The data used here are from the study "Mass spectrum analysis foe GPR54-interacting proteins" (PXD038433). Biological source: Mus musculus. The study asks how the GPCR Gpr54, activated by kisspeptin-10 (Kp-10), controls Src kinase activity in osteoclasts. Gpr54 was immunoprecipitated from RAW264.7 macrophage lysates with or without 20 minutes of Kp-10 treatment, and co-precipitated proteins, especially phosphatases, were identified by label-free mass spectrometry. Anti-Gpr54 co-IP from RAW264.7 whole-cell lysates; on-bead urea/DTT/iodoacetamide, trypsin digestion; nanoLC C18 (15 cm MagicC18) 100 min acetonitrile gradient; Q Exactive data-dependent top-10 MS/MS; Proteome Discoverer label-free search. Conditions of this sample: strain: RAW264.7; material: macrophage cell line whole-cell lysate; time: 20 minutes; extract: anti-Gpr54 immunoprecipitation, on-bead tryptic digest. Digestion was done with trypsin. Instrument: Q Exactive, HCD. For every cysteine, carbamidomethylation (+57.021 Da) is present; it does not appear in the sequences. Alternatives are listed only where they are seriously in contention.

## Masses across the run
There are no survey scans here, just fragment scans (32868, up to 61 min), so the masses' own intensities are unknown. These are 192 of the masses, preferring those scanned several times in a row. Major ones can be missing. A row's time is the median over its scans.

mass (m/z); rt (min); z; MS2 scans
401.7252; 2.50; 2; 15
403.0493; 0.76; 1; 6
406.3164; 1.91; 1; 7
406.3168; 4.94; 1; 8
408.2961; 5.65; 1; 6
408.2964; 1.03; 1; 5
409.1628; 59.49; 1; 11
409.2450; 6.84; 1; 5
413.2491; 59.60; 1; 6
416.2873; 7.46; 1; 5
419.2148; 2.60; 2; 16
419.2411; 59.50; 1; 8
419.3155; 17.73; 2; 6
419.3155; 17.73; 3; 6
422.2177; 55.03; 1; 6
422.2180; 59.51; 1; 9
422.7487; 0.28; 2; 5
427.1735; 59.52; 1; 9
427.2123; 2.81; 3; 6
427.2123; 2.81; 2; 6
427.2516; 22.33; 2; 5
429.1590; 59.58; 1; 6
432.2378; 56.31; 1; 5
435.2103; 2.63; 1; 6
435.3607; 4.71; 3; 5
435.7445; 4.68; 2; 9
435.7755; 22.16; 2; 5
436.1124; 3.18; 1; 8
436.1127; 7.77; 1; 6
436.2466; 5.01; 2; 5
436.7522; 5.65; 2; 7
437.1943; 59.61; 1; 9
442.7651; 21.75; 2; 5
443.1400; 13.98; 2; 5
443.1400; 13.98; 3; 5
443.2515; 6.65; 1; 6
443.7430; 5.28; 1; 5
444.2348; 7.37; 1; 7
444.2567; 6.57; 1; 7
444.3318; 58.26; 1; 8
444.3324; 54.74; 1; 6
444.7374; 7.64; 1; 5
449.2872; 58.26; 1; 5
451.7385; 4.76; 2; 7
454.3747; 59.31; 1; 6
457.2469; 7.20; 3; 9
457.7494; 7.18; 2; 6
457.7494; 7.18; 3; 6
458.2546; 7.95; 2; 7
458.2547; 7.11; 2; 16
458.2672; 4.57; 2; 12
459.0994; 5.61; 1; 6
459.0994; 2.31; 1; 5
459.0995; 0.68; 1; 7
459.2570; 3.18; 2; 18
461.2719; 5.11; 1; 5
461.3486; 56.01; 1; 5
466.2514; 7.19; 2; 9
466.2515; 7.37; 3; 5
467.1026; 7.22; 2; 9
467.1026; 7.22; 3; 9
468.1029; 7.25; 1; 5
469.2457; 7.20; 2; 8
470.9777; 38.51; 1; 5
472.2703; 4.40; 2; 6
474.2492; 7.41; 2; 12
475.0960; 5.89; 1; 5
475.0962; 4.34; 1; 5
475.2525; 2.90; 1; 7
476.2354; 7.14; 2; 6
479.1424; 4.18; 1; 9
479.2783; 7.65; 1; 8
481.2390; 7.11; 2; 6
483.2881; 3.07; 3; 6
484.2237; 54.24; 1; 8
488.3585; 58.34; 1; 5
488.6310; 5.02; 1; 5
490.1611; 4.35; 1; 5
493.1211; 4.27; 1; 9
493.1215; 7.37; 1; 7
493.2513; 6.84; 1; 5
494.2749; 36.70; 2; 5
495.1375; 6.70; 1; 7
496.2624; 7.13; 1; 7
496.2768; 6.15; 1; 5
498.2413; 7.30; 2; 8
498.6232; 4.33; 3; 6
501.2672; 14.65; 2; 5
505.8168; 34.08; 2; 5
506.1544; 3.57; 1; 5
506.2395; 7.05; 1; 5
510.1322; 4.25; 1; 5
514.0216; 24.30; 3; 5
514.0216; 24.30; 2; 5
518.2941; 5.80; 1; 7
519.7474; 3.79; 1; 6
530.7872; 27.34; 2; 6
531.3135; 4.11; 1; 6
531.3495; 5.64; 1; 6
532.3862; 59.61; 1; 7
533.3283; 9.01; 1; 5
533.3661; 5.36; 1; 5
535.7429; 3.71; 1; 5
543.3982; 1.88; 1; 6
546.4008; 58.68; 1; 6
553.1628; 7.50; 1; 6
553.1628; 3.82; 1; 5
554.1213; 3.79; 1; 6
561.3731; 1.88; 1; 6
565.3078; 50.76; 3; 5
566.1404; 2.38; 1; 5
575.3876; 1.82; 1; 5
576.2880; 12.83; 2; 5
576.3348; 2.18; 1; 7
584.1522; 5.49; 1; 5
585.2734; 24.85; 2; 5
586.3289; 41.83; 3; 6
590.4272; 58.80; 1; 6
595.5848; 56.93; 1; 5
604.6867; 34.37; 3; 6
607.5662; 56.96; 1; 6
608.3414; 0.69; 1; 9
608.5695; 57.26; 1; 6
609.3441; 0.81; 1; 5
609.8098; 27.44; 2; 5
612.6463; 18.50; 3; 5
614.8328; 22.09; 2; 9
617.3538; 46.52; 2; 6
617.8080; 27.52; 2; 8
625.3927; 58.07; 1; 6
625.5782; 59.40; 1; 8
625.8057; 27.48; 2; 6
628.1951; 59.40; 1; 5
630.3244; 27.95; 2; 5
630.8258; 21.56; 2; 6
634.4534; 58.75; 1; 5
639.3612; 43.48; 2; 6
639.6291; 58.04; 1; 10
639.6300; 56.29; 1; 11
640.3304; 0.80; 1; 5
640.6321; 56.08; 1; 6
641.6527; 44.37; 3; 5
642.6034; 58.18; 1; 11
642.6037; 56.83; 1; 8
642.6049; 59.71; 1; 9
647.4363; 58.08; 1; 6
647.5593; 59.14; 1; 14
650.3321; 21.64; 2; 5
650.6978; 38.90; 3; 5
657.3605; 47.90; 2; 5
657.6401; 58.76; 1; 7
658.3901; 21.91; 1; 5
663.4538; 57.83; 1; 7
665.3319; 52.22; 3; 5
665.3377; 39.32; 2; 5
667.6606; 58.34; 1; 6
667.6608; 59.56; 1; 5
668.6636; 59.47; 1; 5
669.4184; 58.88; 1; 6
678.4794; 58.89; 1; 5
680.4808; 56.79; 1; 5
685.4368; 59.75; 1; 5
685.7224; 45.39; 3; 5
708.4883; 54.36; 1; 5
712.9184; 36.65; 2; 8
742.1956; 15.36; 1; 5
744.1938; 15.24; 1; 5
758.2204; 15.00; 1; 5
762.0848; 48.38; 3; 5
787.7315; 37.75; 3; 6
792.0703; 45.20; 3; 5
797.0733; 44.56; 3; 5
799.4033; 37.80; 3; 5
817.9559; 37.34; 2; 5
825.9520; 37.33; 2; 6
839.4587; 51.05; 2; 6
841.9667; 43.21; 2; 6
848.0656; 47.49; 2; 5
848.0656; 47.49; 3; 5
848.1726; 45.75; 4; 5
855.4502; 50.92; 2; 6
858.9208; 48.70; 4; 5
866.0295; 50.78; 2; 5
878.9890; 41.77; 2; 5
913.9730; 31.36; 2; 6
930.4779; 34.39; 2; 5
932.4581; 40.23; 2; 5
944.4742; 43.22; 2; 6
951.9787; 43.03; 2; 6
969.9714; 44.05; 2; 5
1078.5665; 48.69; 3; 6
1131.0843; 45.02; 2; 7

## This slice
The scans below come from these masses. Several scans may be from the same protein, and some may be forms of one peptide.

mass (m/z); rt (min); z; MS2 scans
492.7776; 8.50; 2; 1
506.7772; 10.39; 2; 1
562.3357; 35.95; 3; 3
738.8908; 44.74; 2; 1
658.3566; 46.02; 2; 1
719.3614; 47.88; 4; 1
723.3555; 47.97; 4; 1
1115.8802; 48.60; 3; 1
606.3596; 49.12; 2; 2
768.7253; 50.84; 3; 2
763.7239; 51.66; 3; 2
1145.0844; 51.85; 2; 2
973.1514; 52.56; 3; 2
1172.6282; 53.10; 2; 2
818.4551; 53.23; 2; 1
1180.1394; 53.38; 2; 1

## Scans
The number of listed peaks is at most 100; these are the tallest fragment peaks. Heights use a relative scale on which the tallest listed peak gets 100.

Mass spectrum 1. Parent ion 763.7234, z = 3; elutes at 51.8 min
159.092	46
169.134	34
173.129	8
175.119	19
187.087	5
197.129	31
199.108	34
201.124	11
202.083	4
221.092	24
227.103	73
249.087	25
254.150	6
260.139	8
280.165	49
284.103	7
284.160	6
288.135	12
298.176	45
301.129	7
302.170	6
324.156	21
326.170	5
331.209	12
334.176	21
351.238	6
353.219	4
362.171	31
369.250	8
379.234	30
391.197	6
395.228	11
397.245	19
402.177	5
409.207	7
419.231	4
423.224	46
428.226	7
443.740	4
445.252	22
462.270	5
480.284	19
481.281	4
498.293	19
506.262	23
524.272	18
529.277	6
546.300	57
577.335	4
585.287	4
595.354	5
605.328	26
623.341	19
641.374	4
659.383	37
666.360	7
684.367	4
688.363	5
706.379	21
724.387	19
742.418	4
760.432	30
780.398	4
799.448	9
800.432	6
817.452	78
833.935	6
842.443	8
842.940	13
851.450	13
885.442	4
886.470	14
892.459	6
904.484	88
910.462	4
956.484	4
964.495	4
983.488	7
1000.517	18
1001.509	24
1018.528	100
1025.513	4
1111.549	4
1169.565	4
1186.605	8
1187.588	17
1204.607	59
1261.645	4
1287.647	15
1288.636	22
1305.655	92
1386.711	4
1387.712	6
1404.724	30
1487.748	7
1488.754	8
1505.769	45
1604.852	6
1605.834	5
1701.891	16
Best candidate: (+27.99)-GYLPEPVTVTWNSGTLTNGVR
Reliability: toss-up, 55%
Close rivals: none found
Peak annotations:
ion	m/z
y1	175.119
y3	331.209
y4	445.252
y5	546.300
y6	659.383
y7	760.432
y8	817.452
y9	904.484
y10	1018.528
y11	1204.607
y12	1305.655
y13	1404.724
y14	1505.769
y15	1604.852
y16	1701.891
y16 2+	851.450
y18 2+	964.495
b2	249.087
b3	362.171
b8	885.442
y4-NH3	428.226
y5-NH3	529.277
y6-H2O	641.374
y7-H2O	742.418
y8-H2O	799.448
y8-NH3	800.432
y9-H2O	886.470
y9-H2O 2+	443.740
y10-H2O	1000.517
y10-NH3	1001.509
y11-H2O	1186.605
y11-NH3	1187.588
y12-H2O	1287.647
y12-NH3	1288.636
y13-H2O	1386.711
y14-H2O	1487.748
y14-NH3	1488.754
y16-H2O 2+	842.443
y16-NH3 2+	842.940
a2	221.092
a3	334.176
int. PV-CO	169.134
int. VT-CO	173.129
int. PV	197.129
int. PE-CO	199.108
int. VT	201.124
int. NS	202.083
int. PE	227.103
int. TW-CO	260.139
int. PVT-H2O	280.165
int. TVT-H2O	284.160
int. TW	288.135
int. PVT	298.176
int. WN	301.129
int. TVT	302.170
int. PEP	324.156
int. EPV	326.170
int. PVTV	397.245
int. TWN	402.177
int. PEPV	423.224
int. PVTVT	498.293
int. PEPVT	524.272
int. PEPVTV	623.341
int. PVTVTW	684.367
imm W	159.092
y13-H2O M+1	1387.712

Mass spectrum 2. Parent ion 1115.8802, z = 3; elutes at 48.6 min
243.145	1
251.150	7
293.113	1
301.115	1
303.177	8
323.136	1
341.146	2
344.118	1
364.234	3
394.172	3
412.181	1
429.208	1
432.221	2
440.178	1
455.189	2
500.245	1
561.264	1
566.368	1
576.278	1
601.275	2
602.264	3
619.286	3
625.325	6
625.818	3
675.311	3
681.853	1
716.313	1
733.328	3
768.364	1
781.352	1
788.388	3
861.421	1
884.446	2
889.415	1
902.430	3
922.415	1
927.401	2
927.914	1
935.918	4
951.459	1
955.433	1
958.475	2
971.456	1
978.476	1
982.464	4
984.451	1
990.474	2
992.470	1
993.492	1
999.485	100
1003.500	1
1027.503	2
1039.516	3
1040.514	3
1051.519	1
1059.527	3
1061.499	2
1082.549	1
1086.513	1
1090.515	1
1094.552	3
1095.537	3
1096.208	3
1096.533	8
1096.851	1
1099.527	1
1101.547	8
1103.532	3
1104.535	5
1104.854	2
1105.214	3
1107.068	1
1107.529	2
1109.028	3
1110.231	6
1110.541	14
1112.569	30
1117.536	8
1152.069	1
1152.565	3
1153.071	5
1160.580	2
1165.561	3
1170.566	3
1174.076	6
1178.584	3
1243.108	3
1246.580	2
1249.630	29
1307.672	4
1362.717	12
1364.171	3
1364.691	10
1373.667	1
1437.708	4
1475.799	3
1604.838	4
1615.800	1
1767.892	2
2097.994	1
Best candidate: (+43.01)-ADNKFNKEQQNAFYEILHLPNLNEEQR
Reliability: likely, 80%
Close rivals: none found
Peak annotations:
ion	m/z
y2	303.177
y3	432.221
y4	561.264
y5	675.311
y6	788.388
y7	902.430
y8	999.485
y8 2+	500.245
y9	1112.569
y10	1249.630
y10 2+	625.325
y11	1362.717
y11 2+	681.853
y12	1475.799
y13	1604.838
y14	1767.892
y14 2+	884.446
y16 2+	993.492
y19 2+	1178.584
y20 2+	1243.108
y22 2+	1364.171
y23 2+	1437.708
y25 3+	1039.516
b3	344.118
b5	619.286
b6	733.328
b7	861.421
b8	990.474
b10	1246.580
b15 2+	935.918
b16 2+	992.470
b18 2+	1117.536
b19 2+	1174.076
y8-NH3	982.464
y9-H2O	1094.552
y9-NH3	1095.537
b4-NH3	455.189
b5-H2O	601.275
b5-NH3	602.264
b13-NH3 2+	781.352
b15-NH3 2+	927.401
b18-NH3 2+	1109.028
b19-NH3 2+	1165.561
int. NK	243.145
int. LH	251.150
int. YE	293.113
int. ILH	364.234
int. FYE	440.178

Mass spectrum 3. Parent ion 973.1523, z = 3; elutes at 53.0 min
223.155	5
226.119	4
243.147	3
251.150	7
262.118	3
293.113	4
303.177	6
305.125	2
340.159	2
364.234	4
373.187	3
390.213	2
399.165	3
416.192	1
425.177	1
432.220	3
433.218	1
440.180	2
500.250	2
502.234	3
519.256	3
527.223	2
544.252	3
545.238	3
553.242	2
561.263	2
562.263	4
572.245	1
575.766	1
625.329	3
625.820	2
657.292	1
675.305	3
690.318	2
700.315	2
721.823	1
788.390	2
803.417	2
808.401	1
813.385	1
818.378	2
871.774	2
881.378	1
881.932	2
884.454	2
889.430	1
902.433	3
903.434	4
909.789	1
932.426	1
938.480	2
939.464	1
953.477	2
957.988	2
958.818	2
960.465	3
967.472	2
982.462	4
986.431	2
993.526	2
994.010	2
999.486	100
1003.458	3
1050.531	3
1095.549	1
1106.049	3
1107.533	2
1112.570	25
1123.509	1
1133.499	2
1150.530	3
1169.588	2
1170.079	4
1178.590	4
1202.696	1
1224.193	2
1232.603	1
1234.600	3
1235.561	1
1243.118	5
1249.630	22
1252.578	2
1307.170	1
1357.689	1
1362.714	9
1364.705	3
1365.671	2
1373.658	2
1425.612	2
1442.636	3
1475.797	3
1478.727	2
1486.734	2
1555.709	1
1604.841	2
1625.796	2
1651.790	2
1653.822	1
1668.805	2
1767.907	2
Best candidate: (+43.01)-FNKEQQNAFYEILHLPNLNEEQR
Reliability: likely, 80%
Close rivals: none found
Peak annotations:
ion	m/z
y2	303.177
y3	432.220
y4	561.263
y5	675.305
y6	788.390
y7	902.433
y8	999.486
y8 2+	500.250
y9	1112.570
y10	1249.630
y11	1362.714
y12	1475.797
y13	1604.841
y14	1767.907
y14 2+	884.454
y15 2+	957.988
y17 2+	1050.531
y19 2+	1178.590
y20 2+	1243.118
y21 3+	871.774
y22 3+	909.789
b2	305.125
b3	433.218
b4	562.263
b5	690.318
b6	818.378
b7	932.426
b8	1003.458
b8 2+	502.234
b9	1150.530
b9 2+	575.766
b11	1442.636
b11 2+	721.823
b12	1555.709
b13	1668.805
b14 2+	903.434
y8-NH3	982.462
y9-NH3	1095.549
y10-NH3	1232.603
y18-NH3 2+	1106.049
y19-H2O 2+	1169.588
b3-NH3	416.192
b4-H2O	544.252
b4-NH3	545.238
b8-NH3	986.431
b9-NH3	1133.499
b11-NH3	1425.612
b13-NH3	1651.790
b19-H2O 2+	1170.079
b20-H2O 2+	1234.600
parent-NH3 3+	967.472
int. LH-CO	223.155
int. NK	243.147
int. LH	251.150
int. YE	293.113
int. ILH	364.234
int. FYE	440.180

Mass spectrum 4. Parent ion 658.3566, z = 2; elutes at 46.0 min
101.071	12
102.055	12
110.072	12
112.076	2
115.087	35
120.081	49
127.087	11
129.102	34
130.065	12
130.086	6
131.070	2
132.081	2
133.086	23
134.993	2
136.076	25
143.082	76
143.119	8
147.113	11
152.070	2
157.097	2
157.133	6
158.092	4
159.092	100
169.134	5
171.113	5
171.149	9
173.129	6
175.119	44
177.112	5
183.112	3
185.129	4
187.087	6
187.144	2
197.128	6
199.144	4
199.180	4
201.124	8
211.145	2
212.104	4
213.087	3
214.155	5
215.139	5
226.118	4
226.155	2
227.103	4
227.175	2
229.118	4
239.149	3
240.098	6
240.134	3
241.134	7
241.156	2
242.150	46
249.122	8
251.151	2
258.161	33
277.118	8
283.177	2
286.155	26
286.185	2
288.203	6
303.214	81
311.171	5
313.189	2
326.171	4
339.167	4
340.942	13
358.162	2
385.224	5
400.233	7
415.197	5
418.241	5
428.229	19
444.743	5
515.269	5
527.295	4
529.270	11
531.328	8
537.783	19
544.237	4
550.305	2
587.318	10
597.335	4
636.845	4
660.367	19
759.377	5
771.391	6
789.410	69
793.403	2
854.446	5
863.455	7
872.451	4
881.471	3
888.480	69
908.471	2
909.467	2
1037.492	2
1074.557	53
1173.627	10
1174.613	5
Best candidate: (+43.01)-VVWVEEIDKR
Reliability: toss-up, 45%
Close rivals: (+43.01)-VVWVEELDKR (toss-up, 45%)
Peak annotations (first sequence):
ion	m/z
y1	175.119
y2	303.214
y3	418.241
y4	531.328
y5	660.367
y6	789.410
y7	888.480
y7 2+	444.743
y8	1074.557
y8 2+	537.783
y9	1173.627
y9 2+	587.318
b1	143.082
b2	242.150
b3	428.229
b4	527.295
y1-NH3	158.092
y2-NH3	286.185
y8-NH3 2+	529.270
a1	115.087
a2	214.155
a3	400.233
int. VE-CO	201.124
int. VE	229.118
int. VW-CO	258.161
int. VW	286.155
int. VEE	358.162
int. VWV	385.224
int. WVE	415.197
int. WVEE	544.237
imm E	102.055
imm W	159.092

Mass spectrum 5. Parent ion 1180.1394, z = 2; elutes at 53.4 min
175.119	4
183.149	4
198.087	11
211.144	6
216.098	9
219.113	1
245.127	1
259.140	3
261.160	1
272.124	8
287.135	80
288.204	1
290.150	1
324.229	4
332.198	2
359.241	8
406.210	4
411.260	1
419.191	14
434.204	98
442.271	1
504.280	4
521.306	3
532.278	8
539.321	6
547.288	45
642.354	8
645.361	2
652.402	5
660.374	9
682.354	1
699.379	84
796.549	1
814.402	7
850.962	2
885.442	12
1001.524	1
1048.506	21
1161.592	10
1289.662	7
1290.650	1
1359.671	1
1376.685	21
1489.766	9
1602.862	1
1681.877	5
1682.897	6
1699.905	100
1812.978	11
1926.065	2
Best candidate: (+43.01)-TAAFLLPILSQIYADGPGEALR
Reliability: very likely, 90%
Close rivals: none found
Peak annotations:
ion	m/z
y1	175.119
y2	288.204
y3	359.241
y6	642.354
y7	699.379
y8	814.402
y9	885.442
y10	1048.506
y11	1161.592
y12	1289.662
y13	1376.685
y14	1489.766
y15	1602.862
y16	1699.905
y17	1812.978
y18	1926.065
b2	216.098
b3	287.135
b4	434.204
b5	547.288
b6	660.374
y7-NH3	682.354
y16-H2O	1681.877
b2-H2O	198.087
a3	259.140
a4	406.210
int. LP-CO	183.149
int. LP	211.144
int. AF	219.113
int. FL	261.160
int. AAF	290.150
int. LLP	324.229
int. AFL	332.198
int. PILS	411.260
int. PILSQ	539.321
int. PILSQI	652.402

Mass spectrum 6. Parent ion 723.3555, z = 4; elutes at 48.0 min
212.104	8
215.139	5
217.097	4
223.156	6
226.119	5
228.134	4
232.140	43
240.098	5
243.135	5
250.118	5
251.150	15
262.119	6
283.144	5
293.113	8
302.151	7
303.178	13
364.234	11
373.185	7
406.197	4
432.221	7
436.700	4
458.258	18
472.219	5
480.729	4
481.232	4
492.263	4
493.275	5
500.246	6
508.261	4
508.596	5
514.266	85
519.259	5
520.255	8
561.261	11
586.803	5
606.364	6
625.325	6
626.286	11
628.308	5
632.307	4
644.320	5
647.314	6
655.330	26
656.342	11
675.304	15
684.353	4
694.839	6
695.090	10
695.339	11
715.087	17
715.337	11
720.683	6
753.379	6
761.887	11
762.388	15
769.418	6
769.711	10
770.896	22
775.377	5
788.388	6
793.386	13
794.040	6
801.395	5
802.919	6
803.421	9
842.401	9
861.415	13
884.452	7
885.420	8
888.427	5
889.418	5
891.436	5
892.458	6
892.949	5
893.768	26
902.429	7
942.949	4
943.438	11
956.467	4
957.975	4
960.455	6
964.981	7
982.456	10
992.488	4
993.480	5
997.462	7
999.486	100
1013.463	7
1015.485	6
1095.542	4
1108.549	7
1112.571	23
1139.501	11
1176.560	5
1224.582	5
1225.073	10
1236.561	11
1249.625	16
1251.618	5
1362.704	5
Best candidate: none found

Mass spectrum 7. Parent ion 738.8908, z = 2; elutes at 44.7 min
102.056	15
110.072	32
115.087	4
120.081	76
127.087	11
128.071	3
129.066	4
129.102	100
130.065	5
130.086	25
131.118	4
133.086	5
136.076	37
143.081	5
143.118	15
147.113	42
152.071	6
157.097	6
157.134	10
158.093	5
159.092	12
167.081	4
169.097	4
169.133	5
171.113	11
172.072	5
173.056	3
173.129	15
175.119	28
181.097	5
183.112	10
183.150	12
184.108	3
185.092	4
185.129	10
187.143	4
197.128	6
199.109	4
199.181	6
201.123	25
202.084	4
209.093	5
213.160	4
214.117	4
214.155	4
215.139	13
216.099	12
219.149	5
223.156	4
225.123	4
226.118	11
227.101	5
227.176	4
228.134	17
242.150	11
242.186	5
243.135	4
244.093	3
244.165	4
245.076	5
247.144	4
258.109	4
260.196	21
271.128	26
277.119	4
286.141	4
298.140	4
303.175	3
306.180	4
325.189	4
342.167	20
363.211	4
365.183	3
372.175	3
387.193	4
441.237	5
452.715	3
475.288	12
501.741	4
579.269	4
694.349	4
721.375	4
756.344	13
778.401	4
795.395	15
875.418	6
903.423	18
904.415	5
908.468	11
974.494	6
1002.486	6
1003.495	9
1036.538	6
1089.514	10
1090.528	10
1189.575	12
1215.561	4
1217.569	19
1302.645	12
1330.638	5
Best candidate: (+27.99)-ELAVQIYEEARK
Reliability: likely, 65%
Close rivals: none found
Peak annotations:
ion	m/z
y1	147.113
y6	795.395
y7	908.468
y8	1036.538
b2	271.128
b3	342.167
b4	441.237
b8	974.494
b11	1330.638
y1-H2O	129.102
y1-NH3	130.086
a2	243.135
imm E	102.056
imm Y	136.076

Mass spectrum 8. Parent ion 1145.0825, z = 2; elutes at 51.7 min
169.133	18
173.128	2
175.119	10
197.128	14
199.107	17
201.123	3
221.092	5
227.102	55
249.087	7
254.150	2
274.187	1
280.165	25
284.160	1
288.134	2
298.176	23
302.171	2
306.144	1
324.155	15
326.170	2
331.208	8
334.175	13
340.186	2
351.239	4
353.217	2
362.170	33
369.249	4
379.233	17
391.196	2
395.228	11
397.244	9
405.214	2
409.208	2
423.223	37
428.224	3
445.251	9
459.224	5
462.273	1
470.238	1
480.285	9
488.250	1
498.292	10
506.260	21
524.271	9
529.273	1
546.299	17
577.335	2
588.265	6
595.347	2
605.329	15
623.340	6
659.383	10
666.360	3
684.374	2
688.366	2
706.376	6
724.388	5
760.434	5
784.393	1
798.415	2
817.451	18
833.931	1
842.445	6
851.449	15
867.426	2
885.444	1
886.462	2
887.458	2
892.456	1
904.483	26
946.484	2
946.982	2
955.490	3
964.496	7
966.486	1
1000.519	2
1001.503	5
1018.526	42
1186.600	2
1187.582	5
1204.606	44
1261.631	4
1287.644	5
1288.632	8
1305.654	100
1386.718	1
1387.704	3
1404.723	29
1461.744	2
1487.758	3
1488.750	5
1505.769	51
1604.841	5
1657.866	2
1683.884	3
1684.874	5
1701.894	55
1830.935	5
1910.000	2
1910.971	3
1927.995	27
Best candidate: (+27.99)-GYLPEPVTVTWNSGTLTNGVR
Reliability: likely, 80%
Close rivals: none found
Peak annotations:
ion	m/z
y1	175.119
y2	274.187
y3	331.208
y4	445.251
y5	546.299
y6	659.383
y7	760.434
y8	817.451
y9	904.483
y10	1018.526
y11	1204.606
y12	1305.654
y13	1404.723
y14	1505.769
y15	1604.841
y16	1701.894
y16 2+	851.449
y17	1830.935
y18	1927.995
y18 2+	964.496
b2	249.087
b3	362.170
b4	459.224
b5	588.265
b7	784.393
y4-NH3	428.224
y5-NH3	529.273
y9-NH3	887.458
y10-H2O	1000.519
y10-NH3	1001.503
y11-H2O	1186.600
y11-NH3	1187.582
y12-H2O	1287.644
y12-NH3	1288.632
y13-H2O	1386.718
y13-NH3	1387.704
y14-H2O	1487.758
y14-NH3	1488.750
y16-H2O	1683.884
y16-NH3	1684.874
y16-H2O 2+	842.445
y18-NH3	1910.971
y18-H2O 2+	955.490
b8-H2O	867.426
b9-H2O	966.486
a2	221.092
a3	334.175
int. PV-CO	169.133
int. VT-CO	173.128
int. PV	197.128
int. PE-CO	199.107
int. VT	201.123
int. PE	227.102
int. PVT-H2O	280.165
int. TVT-H2O	284.160
int. TW	288.134
int. PVT	298.176
int. TVT	302.171
int. PEP-H2O	306.144
int. PEP	324.155
int. EPV	326.170
int. LPE	340.186
int. PVTV	397.244
int. PEPV	423.223
int. TVTW	488.250
int. PVTVT	498.292
int. PEPVT	524.271
int. PEPVTV	623.340
int. PVTVTW	684.374

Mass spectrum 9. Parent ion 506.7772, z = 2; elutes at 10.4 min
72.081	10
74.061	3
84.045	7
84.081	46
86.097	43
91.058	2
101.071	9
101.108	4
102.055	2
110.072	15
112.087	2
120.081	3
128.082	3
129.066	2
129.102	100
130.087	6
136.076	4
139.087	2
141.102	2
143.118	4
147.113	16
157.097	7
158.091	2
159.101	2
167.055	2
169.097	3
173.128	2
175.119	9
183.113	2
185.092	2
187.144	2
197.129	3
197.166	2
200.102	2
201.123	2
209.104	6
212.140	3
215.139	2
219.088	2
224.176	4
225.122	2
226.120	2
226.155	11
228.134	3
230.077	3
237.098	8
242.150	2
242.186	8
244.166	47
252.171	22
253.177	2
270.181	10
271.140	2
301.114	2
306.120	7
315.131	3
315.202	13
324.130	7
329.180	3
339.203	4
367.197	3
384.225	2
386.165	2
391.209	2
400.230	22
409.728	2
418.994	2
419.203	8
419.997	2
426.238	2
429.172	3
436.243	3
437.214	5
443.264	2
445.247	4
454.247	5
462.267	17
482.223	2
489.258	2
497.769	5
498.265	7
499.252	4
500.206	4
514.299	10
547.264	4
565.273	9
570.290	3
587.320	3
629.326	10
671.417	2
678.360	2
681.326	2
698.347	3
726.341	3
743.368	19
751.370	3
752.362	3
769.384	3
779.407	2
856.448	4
Best candidate: (+27.99)-KLNDAQAPK
Reliability: very likely, 90%
Close rivals: none found
Peak annotations:
ion	m/z
y1	147.113
y2	244.166
y3	315.202
y4	443.264
y5	514.299
y6	629.326
y7	743.368
y8	856.448
b1	157.097
b2	270.181
b3	384.225
b4	499.252
b5	570.290
b6	698.347
b7	769.384
y1-NH3	130.087
y2-H2O	226.155
y4-NH3	426.238
y7-NH3	726.341
b2-H2O	252.171
b3-NH3	367.197
b4-NH3	482.223
b6-NH3	681.326
b7-H2O	751.370
b7-NH3	752.362
a1	129.102
a2	242.186
parent-H2O 2+	497.769
parent-NH3 2+	498.265
int. AP-CO	141.102
int. AP	169.097
int. AQ	200.102
int. LN	228.134
int. ND	230.077
int. AQA	271.140
int. NDA	301.114
int. DAQ	315.131
int. DAQA	386.165
int. NDAQ	429.172
imm Q-NH3	84.045
imm K-NH3	84.081
imm L/I	86.097
imm Q	101.071
imm K	101.108

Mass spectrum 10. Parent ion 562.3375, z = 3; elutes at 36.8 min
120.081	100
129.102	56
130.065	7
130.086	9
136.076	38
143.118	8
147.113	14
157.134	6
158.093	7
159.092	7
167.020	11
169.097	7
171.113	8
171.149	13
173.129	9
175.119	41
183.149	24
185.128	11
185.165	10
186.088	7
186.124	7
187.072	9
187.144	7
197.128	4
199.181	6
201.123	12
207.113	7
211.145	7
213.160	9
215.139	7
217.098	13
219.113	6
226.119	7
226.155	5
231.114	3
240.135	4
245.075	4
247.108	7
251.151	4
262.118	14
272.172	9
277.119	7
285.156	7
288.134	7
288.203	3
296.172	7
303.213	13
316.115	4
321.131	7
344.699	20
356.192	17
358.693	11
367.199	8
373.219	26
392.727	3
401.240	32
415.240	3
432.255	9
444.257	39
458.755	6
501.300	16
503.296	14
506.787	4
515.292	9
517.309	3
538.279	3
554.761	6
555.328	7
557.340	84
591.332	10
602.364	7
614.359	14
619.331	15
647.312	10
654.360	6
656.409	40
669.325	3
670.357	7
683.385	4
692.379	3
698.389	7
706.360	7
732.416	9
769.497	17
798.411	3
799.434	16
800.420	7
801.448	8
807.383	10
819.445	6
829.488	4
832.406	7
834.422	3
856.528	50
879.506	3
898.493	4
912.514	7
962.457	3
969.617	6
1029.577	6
Best candidate: (+43.01)-RKQYPISLVLAPTR
Reliability: toss-up, 50%
Close rivals: RK(+43.01)QYPISLVLAPTR (long shot, 15%)
Peak annotations (first sequence):
ion	m/z
y1	175.119
y3	373.219
y4	444.257
y5	557.340
y6	656.409
y7	769.497
y8	856.528
y9	969.617
b4	619.331
b5 2+	358.693
b6 2+	415.240
b7 2+	458.755
b8	1029.577
b8 2+	515.292
y1-NH3	158.093
y3-NH3	356.192
b7-H2O	898.493
b8-NH3 2+	506.787
a4	591.332
imm Y	136.076

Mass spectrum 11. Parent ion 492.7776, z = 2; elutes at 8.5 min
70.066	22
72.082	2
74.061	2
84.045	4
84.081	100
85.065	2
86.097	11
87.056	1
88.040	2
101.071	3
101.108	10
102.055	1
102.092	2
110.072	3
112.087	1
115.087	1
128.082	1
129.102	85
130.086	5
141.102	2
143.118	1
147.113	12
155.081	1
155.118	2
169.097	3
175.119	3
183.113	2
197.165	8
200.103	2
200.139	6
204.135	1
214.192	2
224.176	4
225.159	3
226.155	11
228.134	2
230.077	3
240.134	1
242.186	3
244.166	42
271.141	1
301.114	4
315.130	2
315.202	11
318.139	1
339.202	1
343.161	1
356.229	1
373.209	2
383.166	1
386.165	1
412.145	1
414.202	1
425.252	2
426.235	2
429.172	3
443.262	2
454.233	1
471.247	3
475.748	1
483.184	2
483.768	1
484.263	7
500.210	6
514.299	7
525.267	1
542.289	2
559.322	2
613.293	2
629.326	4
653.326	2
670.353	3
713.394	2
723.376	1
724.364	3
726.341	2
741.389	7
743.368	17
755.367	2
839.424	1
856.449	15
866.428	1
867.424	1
Relative to scan 9, the neutral mass is about 28.00 Da lighter. The peaks in common include that scan's y1, y2, y3, y4, y5, y6, y7 and y8. Shifted by that mass: that scan's b2 to 242.186, b3 to 356.229, b5 to 542.289, b6 to 670.353, b7 to 741.389.
Best candidate: KLNDAQAPK
Reliability: near certain, 99%
Close rivals: none found
Peak annotations:
ion	m/z
y1	147.113
y2	244.166
y3	315.202
y4	443.262
y5	514.299
y6	629.326
y7	743.368
y8	856.449
b2	242.186
b3	356.229
b5	542.289
b6	670.353
b7	741.389
y1-H2O	129.102
y1-NH3	130.086
y2-H2O	226.155
y4-H2O	425.252
y4-NH3	426.235
y7-NH3	726.341
y8-NH3	839.424
b2-H2O	224.176
b2-NH3	225.159
b3-NH3	339.202
b4-NH3	454.233
b5-NH3	525.267
b6-NH3	653.326
b7-H2O	723.376
b7-NH3	724.364
a1	101.108
a2	214.192
a7	713.394
parent-H2O 2+	483.768
parent-NH3 2+	484.263
int. AP-CO	141.102
int. AP	169.097
int. AQ	200.103
int. LN-CO	200.139
int. LN	228.134
int. ND	230.077
int. AQA	271.141
int. NDA	301.114
int. DAQ	315.130
int. LND	343.161
int. DAQA	386.165
int. NDAQ	429.172
imm P	70.066
imm Q-NH3	84.045
imm K-NH3	84.081
imm L/I	86.097
imm N	87.056
imm D	88.040
imm Q	101.071

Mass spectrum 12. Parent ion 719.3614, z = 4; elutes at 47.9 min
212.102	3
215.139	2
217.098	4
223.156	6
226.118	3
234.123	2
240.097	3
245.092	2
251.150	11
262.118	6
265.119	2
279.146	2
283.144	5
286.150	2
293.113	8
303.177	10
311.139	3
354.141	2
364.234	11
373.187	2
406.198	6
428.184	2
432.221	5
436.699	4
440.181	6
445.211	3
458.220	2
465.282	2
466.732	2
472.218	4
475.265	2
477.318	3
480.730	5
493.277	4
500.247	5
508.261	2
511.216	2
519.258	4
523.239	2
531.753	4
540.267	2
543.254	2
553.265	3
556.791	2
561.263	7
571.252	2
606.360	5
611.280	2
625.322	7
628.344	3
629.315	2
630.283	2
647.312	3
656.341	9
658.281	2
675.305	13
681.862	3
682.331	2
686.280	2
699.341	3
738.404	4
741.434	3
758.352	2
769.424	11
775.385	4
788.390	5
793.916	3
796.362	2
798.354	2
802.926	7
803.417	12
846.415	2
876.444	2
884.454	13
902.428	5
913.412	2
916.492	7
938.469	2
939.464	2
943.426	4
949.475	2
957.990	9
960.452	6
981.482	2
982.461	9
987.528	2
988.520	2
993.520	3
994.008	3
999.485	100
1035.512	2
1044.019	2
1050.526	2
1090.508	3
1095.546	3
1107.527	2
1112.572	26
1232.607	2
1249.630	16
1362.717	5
Best candidate: FNKEQQNAFYEILHLPNLNEEQR
Reliability: near certain, 99%
Close rivals: none found
Peak annotations:
ion	m/z
y2	303.177
y3	432.221
y4	561.263
y5	675.305
y6	788.390
y7	902.428
y8	999.485
y8 2+	500.247
y9	1112.572
y9 2+	556.791
y10	1249.630
y10 2+	625.322
y11	1362.717
y11 2+	681.862
y12 2+	738.404
y13 2+	802.926
y14 2+	884.454
y15 2+	957.990
y16 2+	993.520
y17 2+	1050.526
b2	262.118
b4	519.258
b5	647.312
b6	775.385
b7 2+	445.211
b8	960.452
b8 2+	480.730
b9	1107.527
b15 2+	938.469
b17 2+	1044.019
y2-NH3	286.150
y4-H2O	543.254
y5-NH3	658.281
y8-H2O	981.482
y8-NH3	982.461
y9-NH3	1095.546
y10-NH3	1232.607
y13-H2O 2+	793.916
y15-NH3 2+	949.475
b2-NH3	245.092
b3-NH3	373.187
b5-NH3	630.283
b6-NH3	758.352
b7-NH3 2+	436.699
b8-NH3	943.426
b8-NH3 2+	472.218
b9-NH3	1090.508
b17-NH3 2+	1035.512
a2	234.123
int. PN	212.102
int. LH-CO	223.156
int. LH	251.150
int. YE-CO	265.119
int. FY-CO	283.144
int. YE	293.113
int. FY	311.139
int. ILH	364.234
int. YEI	406.198
int. FYE	440.181
int. ILHL	477.318
int. EILH	493.277
int. AFYE	511.216
int. FYEI	553.265

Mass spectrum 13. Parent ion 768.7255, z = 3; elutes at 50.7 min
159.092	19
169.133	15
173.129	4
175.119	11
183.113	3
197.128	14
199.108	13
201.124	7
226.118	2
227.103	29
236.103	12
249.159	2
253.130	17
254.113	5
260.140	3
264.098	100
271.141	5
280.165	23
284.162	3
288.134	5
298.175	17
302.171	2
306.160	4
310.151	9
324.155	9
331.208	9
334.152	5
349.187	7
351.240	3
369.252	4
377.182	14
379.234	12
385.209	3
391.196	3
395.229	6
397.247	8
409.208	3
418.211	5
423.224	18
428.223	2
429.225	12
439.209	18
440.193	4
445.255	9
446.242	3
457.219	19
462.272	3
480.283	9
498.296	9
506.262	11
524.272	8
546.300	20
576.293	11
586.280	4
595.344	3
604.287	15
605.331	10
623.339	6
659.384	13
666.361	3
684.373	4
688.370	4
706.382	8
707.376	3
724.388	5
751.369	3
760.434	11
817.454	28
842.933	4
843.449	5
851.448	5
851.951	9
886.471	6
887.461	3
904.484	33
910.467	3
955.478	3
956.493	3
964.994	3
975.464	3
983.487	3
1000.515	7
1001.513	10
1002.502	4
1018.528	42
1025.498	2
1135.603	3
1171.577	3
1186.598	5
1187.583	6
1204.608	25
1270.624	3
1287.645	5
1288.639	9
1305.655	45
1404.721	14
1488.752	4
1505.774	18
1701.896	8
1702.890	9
Best candidate: (+43.01)-GYLPEPVTVTWNSGTLTNGVR
Reliability: very likely, 85%
Close rivals: none found
Peak annotations:
ion	m/z
y1	175.119
y3	331.208
y4	445.255
y5	546.300
y6	659.384
y7	760.434
y8	817.454
y9	904.484
y10	1018.528
y11	1204.608
y12	1305.655
y13	1404.721
y14	1505.774
y16	1701.896
y16 2+	851.448
b2	264.098
b3	377.182
y4-NH3	428.223
y9-H2O	886.471
y9-NH3	887.461
y10-H2O	1000.515
y11-H2O	1186.598
y11-NH3	1187.583
y12-H2O	1287.645
y12-NH3	1288.639
y14-NH3	1488.752
y16-NH3 2+	842.933
a2	236.103
a3	349.187
int. PV-CO	169.133
int. VT-CO	173.129
int. VT-H2O	183.113
int. PV	197.128
int. PE-CO	199.108
int. VT	201.124
int. PE	227.103
int. TW-CO	260.140
int. NGV	271.141
int. PVT-H2O	280.165
int. TVT-H2O	284.162
int. TW	288.134
int. PVT	298.175
int. TVT	302.171
int. PEP	324.155
int. PVTV	397.247
int. PEPV	423.224
int. PVTVT	498.296
int. PEPVT	524.272
int. PEPVTV	623.339
int. PVTVTW	684.373
imm W	159.092
y16 2+ M+1	851.951
y16 M+1	1702.890

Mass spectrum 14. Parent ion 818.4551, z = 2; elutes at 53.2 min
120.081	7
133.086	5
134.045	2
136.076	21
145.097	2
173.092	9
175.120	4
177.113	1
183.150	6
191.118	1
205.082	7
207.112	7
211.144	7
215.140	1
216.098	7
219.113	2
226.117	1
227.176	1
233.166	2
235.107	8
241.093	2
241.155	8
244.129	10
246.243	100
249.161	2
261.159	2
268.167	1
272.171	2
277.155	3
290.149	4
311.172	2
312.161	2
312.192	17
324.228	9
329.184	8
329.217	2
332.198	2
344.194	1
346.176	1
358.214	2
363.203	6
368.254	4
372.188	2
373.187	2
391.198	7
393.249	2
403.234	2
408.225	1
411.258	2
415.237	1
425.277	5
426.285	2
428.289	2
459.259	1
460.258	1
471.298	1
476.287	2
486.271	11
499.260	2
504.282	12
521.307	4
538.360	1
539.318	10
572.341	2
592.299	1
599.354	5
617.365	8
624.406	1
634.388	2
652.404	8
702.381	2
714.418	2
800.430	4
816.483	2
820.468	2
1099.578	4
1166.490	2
Best candidate: TAAFLLPILSQIYAD
Reliability: near certain, 99%
Close rivals: none found
Peak annotations:
ion	m/z
y1	134.045
y2	205.082
b2	173.092
b3	244.129
b4	391.198
b5	504.282
b6	617.365
b7	714.418
b3-H2O	226.117
b4-H2O	373.187
b5-H2O	486.271
b6-H2O	599.354
a2	145.097
a4	363.203
a5	476.287
int. AAF	290.149
int. LSQ-H2O	311.172
int. LLP	324.228
int. LSQ	329.184
int. AFL	332.198
int. AAFL	403.234
int. PILS	411.258
int. FLLP	471.298
int. PILSQ	539.318
int. PILSQI	652.404
imm F	120.081
imm Y	136.076

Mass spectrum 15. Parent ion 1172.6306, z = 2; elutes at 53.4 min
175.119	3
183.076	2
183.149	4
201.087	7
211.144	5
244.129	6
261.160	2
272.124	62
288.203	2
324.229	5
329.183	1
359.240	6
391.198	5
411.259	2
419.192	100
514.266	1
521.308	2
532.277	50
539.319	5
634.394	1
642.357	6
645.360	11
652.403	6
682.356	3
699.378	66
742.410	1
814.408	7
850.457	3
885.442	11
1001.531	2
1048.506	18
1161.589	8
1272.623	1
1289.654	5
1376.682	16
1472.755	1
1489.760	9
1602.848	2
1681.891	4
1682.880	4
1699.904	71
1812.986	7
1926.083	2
Compared with scan 5, this peptide measures about 15.02 Da lighter. Shared peaks include scan 5's y11, y12, y13, y14, y15, y16, y17 and y18. Shifted by that mass: that scan's b2 to 201.087, b3 to 272.124, b4 to 419.192, b5 to 532.277, b6 to 645.360.
Best candidate: (+27.99)-TAAFLLPILSQIYADGPGEALR
Reliability: very likely, 90%
Close rivals: none found
Peak annotations:
ion	m/z
y1	175.119
y2	288.203
y3	359.240
y6	642.357
y7	699.378
y8	814.408
y9	885.442
y10	1048.506
y11	1161.589
y12	1289.654
y13	1376.682
y14	1489.760
y15	1602.848
y16	1699.904
y16 2+	850.457
y17	1812.986
y18	1926.083
b2	201.087
b3	272.124
b4	419.192
b5	532.277
b6	645.360
b7	742.410
y7-NH3	682.356
y12-NH3	1272.623
y16-H2O	1681.891
y16-NH3	1682.880
b2-H2O	183.076
b5-H2O	514.266
a3	244.129
a4	391.198
int. LP-CO	183.149
int. LP	211.144
int. FL	261.160
int. LLP	324.229
int. LSQ	329.183
int. PILS	411.259
int. PILSQ	539.319
int. PILSQI	652.403

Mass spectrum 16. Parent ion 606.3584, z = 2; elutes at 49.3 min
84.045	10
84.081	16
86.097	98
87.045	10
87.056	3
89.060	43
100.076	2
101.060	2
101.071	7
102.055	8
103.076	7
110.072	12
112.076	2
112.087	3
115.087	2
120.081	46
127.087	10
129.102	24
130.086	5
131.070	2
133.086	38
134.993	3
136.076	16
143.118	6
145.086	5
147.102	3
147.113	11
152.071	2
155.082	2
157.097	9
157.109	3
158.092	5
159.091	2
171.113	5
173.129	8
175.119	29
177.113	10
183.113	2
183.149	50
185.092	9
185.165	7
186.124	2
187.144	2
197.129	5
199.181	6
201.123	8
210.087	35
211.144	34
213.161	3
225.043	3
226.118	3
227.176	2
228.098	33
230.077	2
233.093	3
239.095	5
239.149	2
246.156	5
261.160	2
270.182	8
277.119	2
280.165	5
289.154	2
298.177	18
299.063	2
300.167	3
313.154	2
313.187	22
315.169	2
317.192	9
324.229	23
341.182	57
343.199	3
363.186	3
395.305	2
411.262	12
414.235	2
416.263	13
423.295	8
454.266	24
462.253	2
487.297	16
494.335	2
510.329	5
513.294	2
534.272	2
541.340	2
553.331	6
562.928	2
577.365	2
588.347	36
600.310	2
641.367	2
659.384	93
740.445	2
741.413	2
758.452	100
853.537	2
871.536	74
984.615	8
Best candidate: (+43.01)-SPILVATAVAAR
Reliability: very likely, 90%
Close rivals: none found
Peak annotations:
ion	m/z
y1	175.119
y2	246.156
y3	317.192
y4	416.263
y5	487.297
y6	588.347
y7	659.384
y8	758.452
y9	871.536
y10	984.615
y11 2+	541.340
b2	228.098
b3	341.182
b4	454.266
b5	553.331
y1-H2O	157.109
y1-NH3	158.092
y3-NH3	300.167
y7-H2O	641.367
y8-H2O	740.445
b2-H2O	210.087
a3	313.187
int. VA-CO	143.118
int. VA	171.113
int. PI-CO	183.149
int. LV-CO	185.165
int. IL-CO	199.181
int. PI	211.144
int. LV	213.161
int. IL	227.176
int. PIL	324.229
int. VATA	343.199
int. PILV	423.295
int. PILVA	494.335
imm L/I	86.097
imm R-NH3	112.087

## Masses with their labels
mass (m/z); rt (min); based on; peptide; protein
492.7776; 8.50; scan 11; KLNDAQAPK; spa of Staphylococcus aureus, a contaminant
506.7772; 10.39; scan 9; (+27.99)-KLNDAQAPK; spa of Staphylococcus aureus, a contaminant
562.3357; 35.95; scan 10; (+43.01)-RKQYPISLVLAPTR (uncertain); Ddx3x (or a close relative), if the peptide is right
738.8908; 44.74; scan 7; (+27.99)-ELAVQIYEEARK (uncertain); Ddx3x (or a close relative), if the peptide is right
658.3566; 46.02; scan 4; (+43.01)-VVWVEEIDKR (I or L uncertain); Ddx3x (or a close relative)
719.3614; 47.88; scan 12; FNKEQQNAFYEILHLPNLNEEQR; spa of Staphylococcus aureus, a contaminant
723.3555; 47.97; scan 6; no label; -
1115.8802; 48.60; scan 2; (+43.01)-ADNKFNKEQQNAFYEILHLPNLNEEQR (uncertain); spa of Staphylococcus aureus, a contaminant, if the peptide is right
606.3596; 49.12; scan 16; (+43.01)-SPILVATAVAAR; Ddx3x (or a close relative)
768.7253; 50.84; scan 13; (+43.01)-GYLPEPVTVTWNSGTLTNGVR; -
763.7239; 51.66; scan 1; (+27.99)-GYLPEPVTVTWNSGTLTNGVR (uncertain); -
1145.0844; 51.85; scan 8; (+27.99)-GYLPEPVTVTWNSGTLTNGVR (uncertain); -
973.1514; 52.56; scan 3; (+43.01)-FNKEQQNAFYEILHLPNLNEEQR (uncertain); spa of Staphylococcus aureus, a contaminant, if the peptide is right
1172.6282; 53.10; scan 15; (+27.99)-TAAFLLPILSQIYADGPGEALR; Ddx3x
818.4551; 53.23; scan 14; TAAFLLPILSQIYAD; Ddx3x
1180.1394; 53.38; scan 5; (+43.01)-TAAFLLPILSQIYADGPGEALR; Ddx3x

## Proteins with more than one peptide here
- Scans 4, 5, 14, 15 and 16: 4 peptides of ATP-dependent RNA helicase DDX3X (Ddx3x, Q62167). These scans cover residues 231-252, 419-428 and 492-503 of its 662 residues. 2 of the peptides could also come from a close relative. Scans 7 and 10 may belong here too.
- Scans 9, 11 and 12: 2 peptides of Immunoglobulin G-binding protein A (spa, P38507, Staphylococcus aureus), a common contaminant. These scans cover residues 216-238 and 261-269 of its 508 residues. Scans 2 and 3 may belong here too.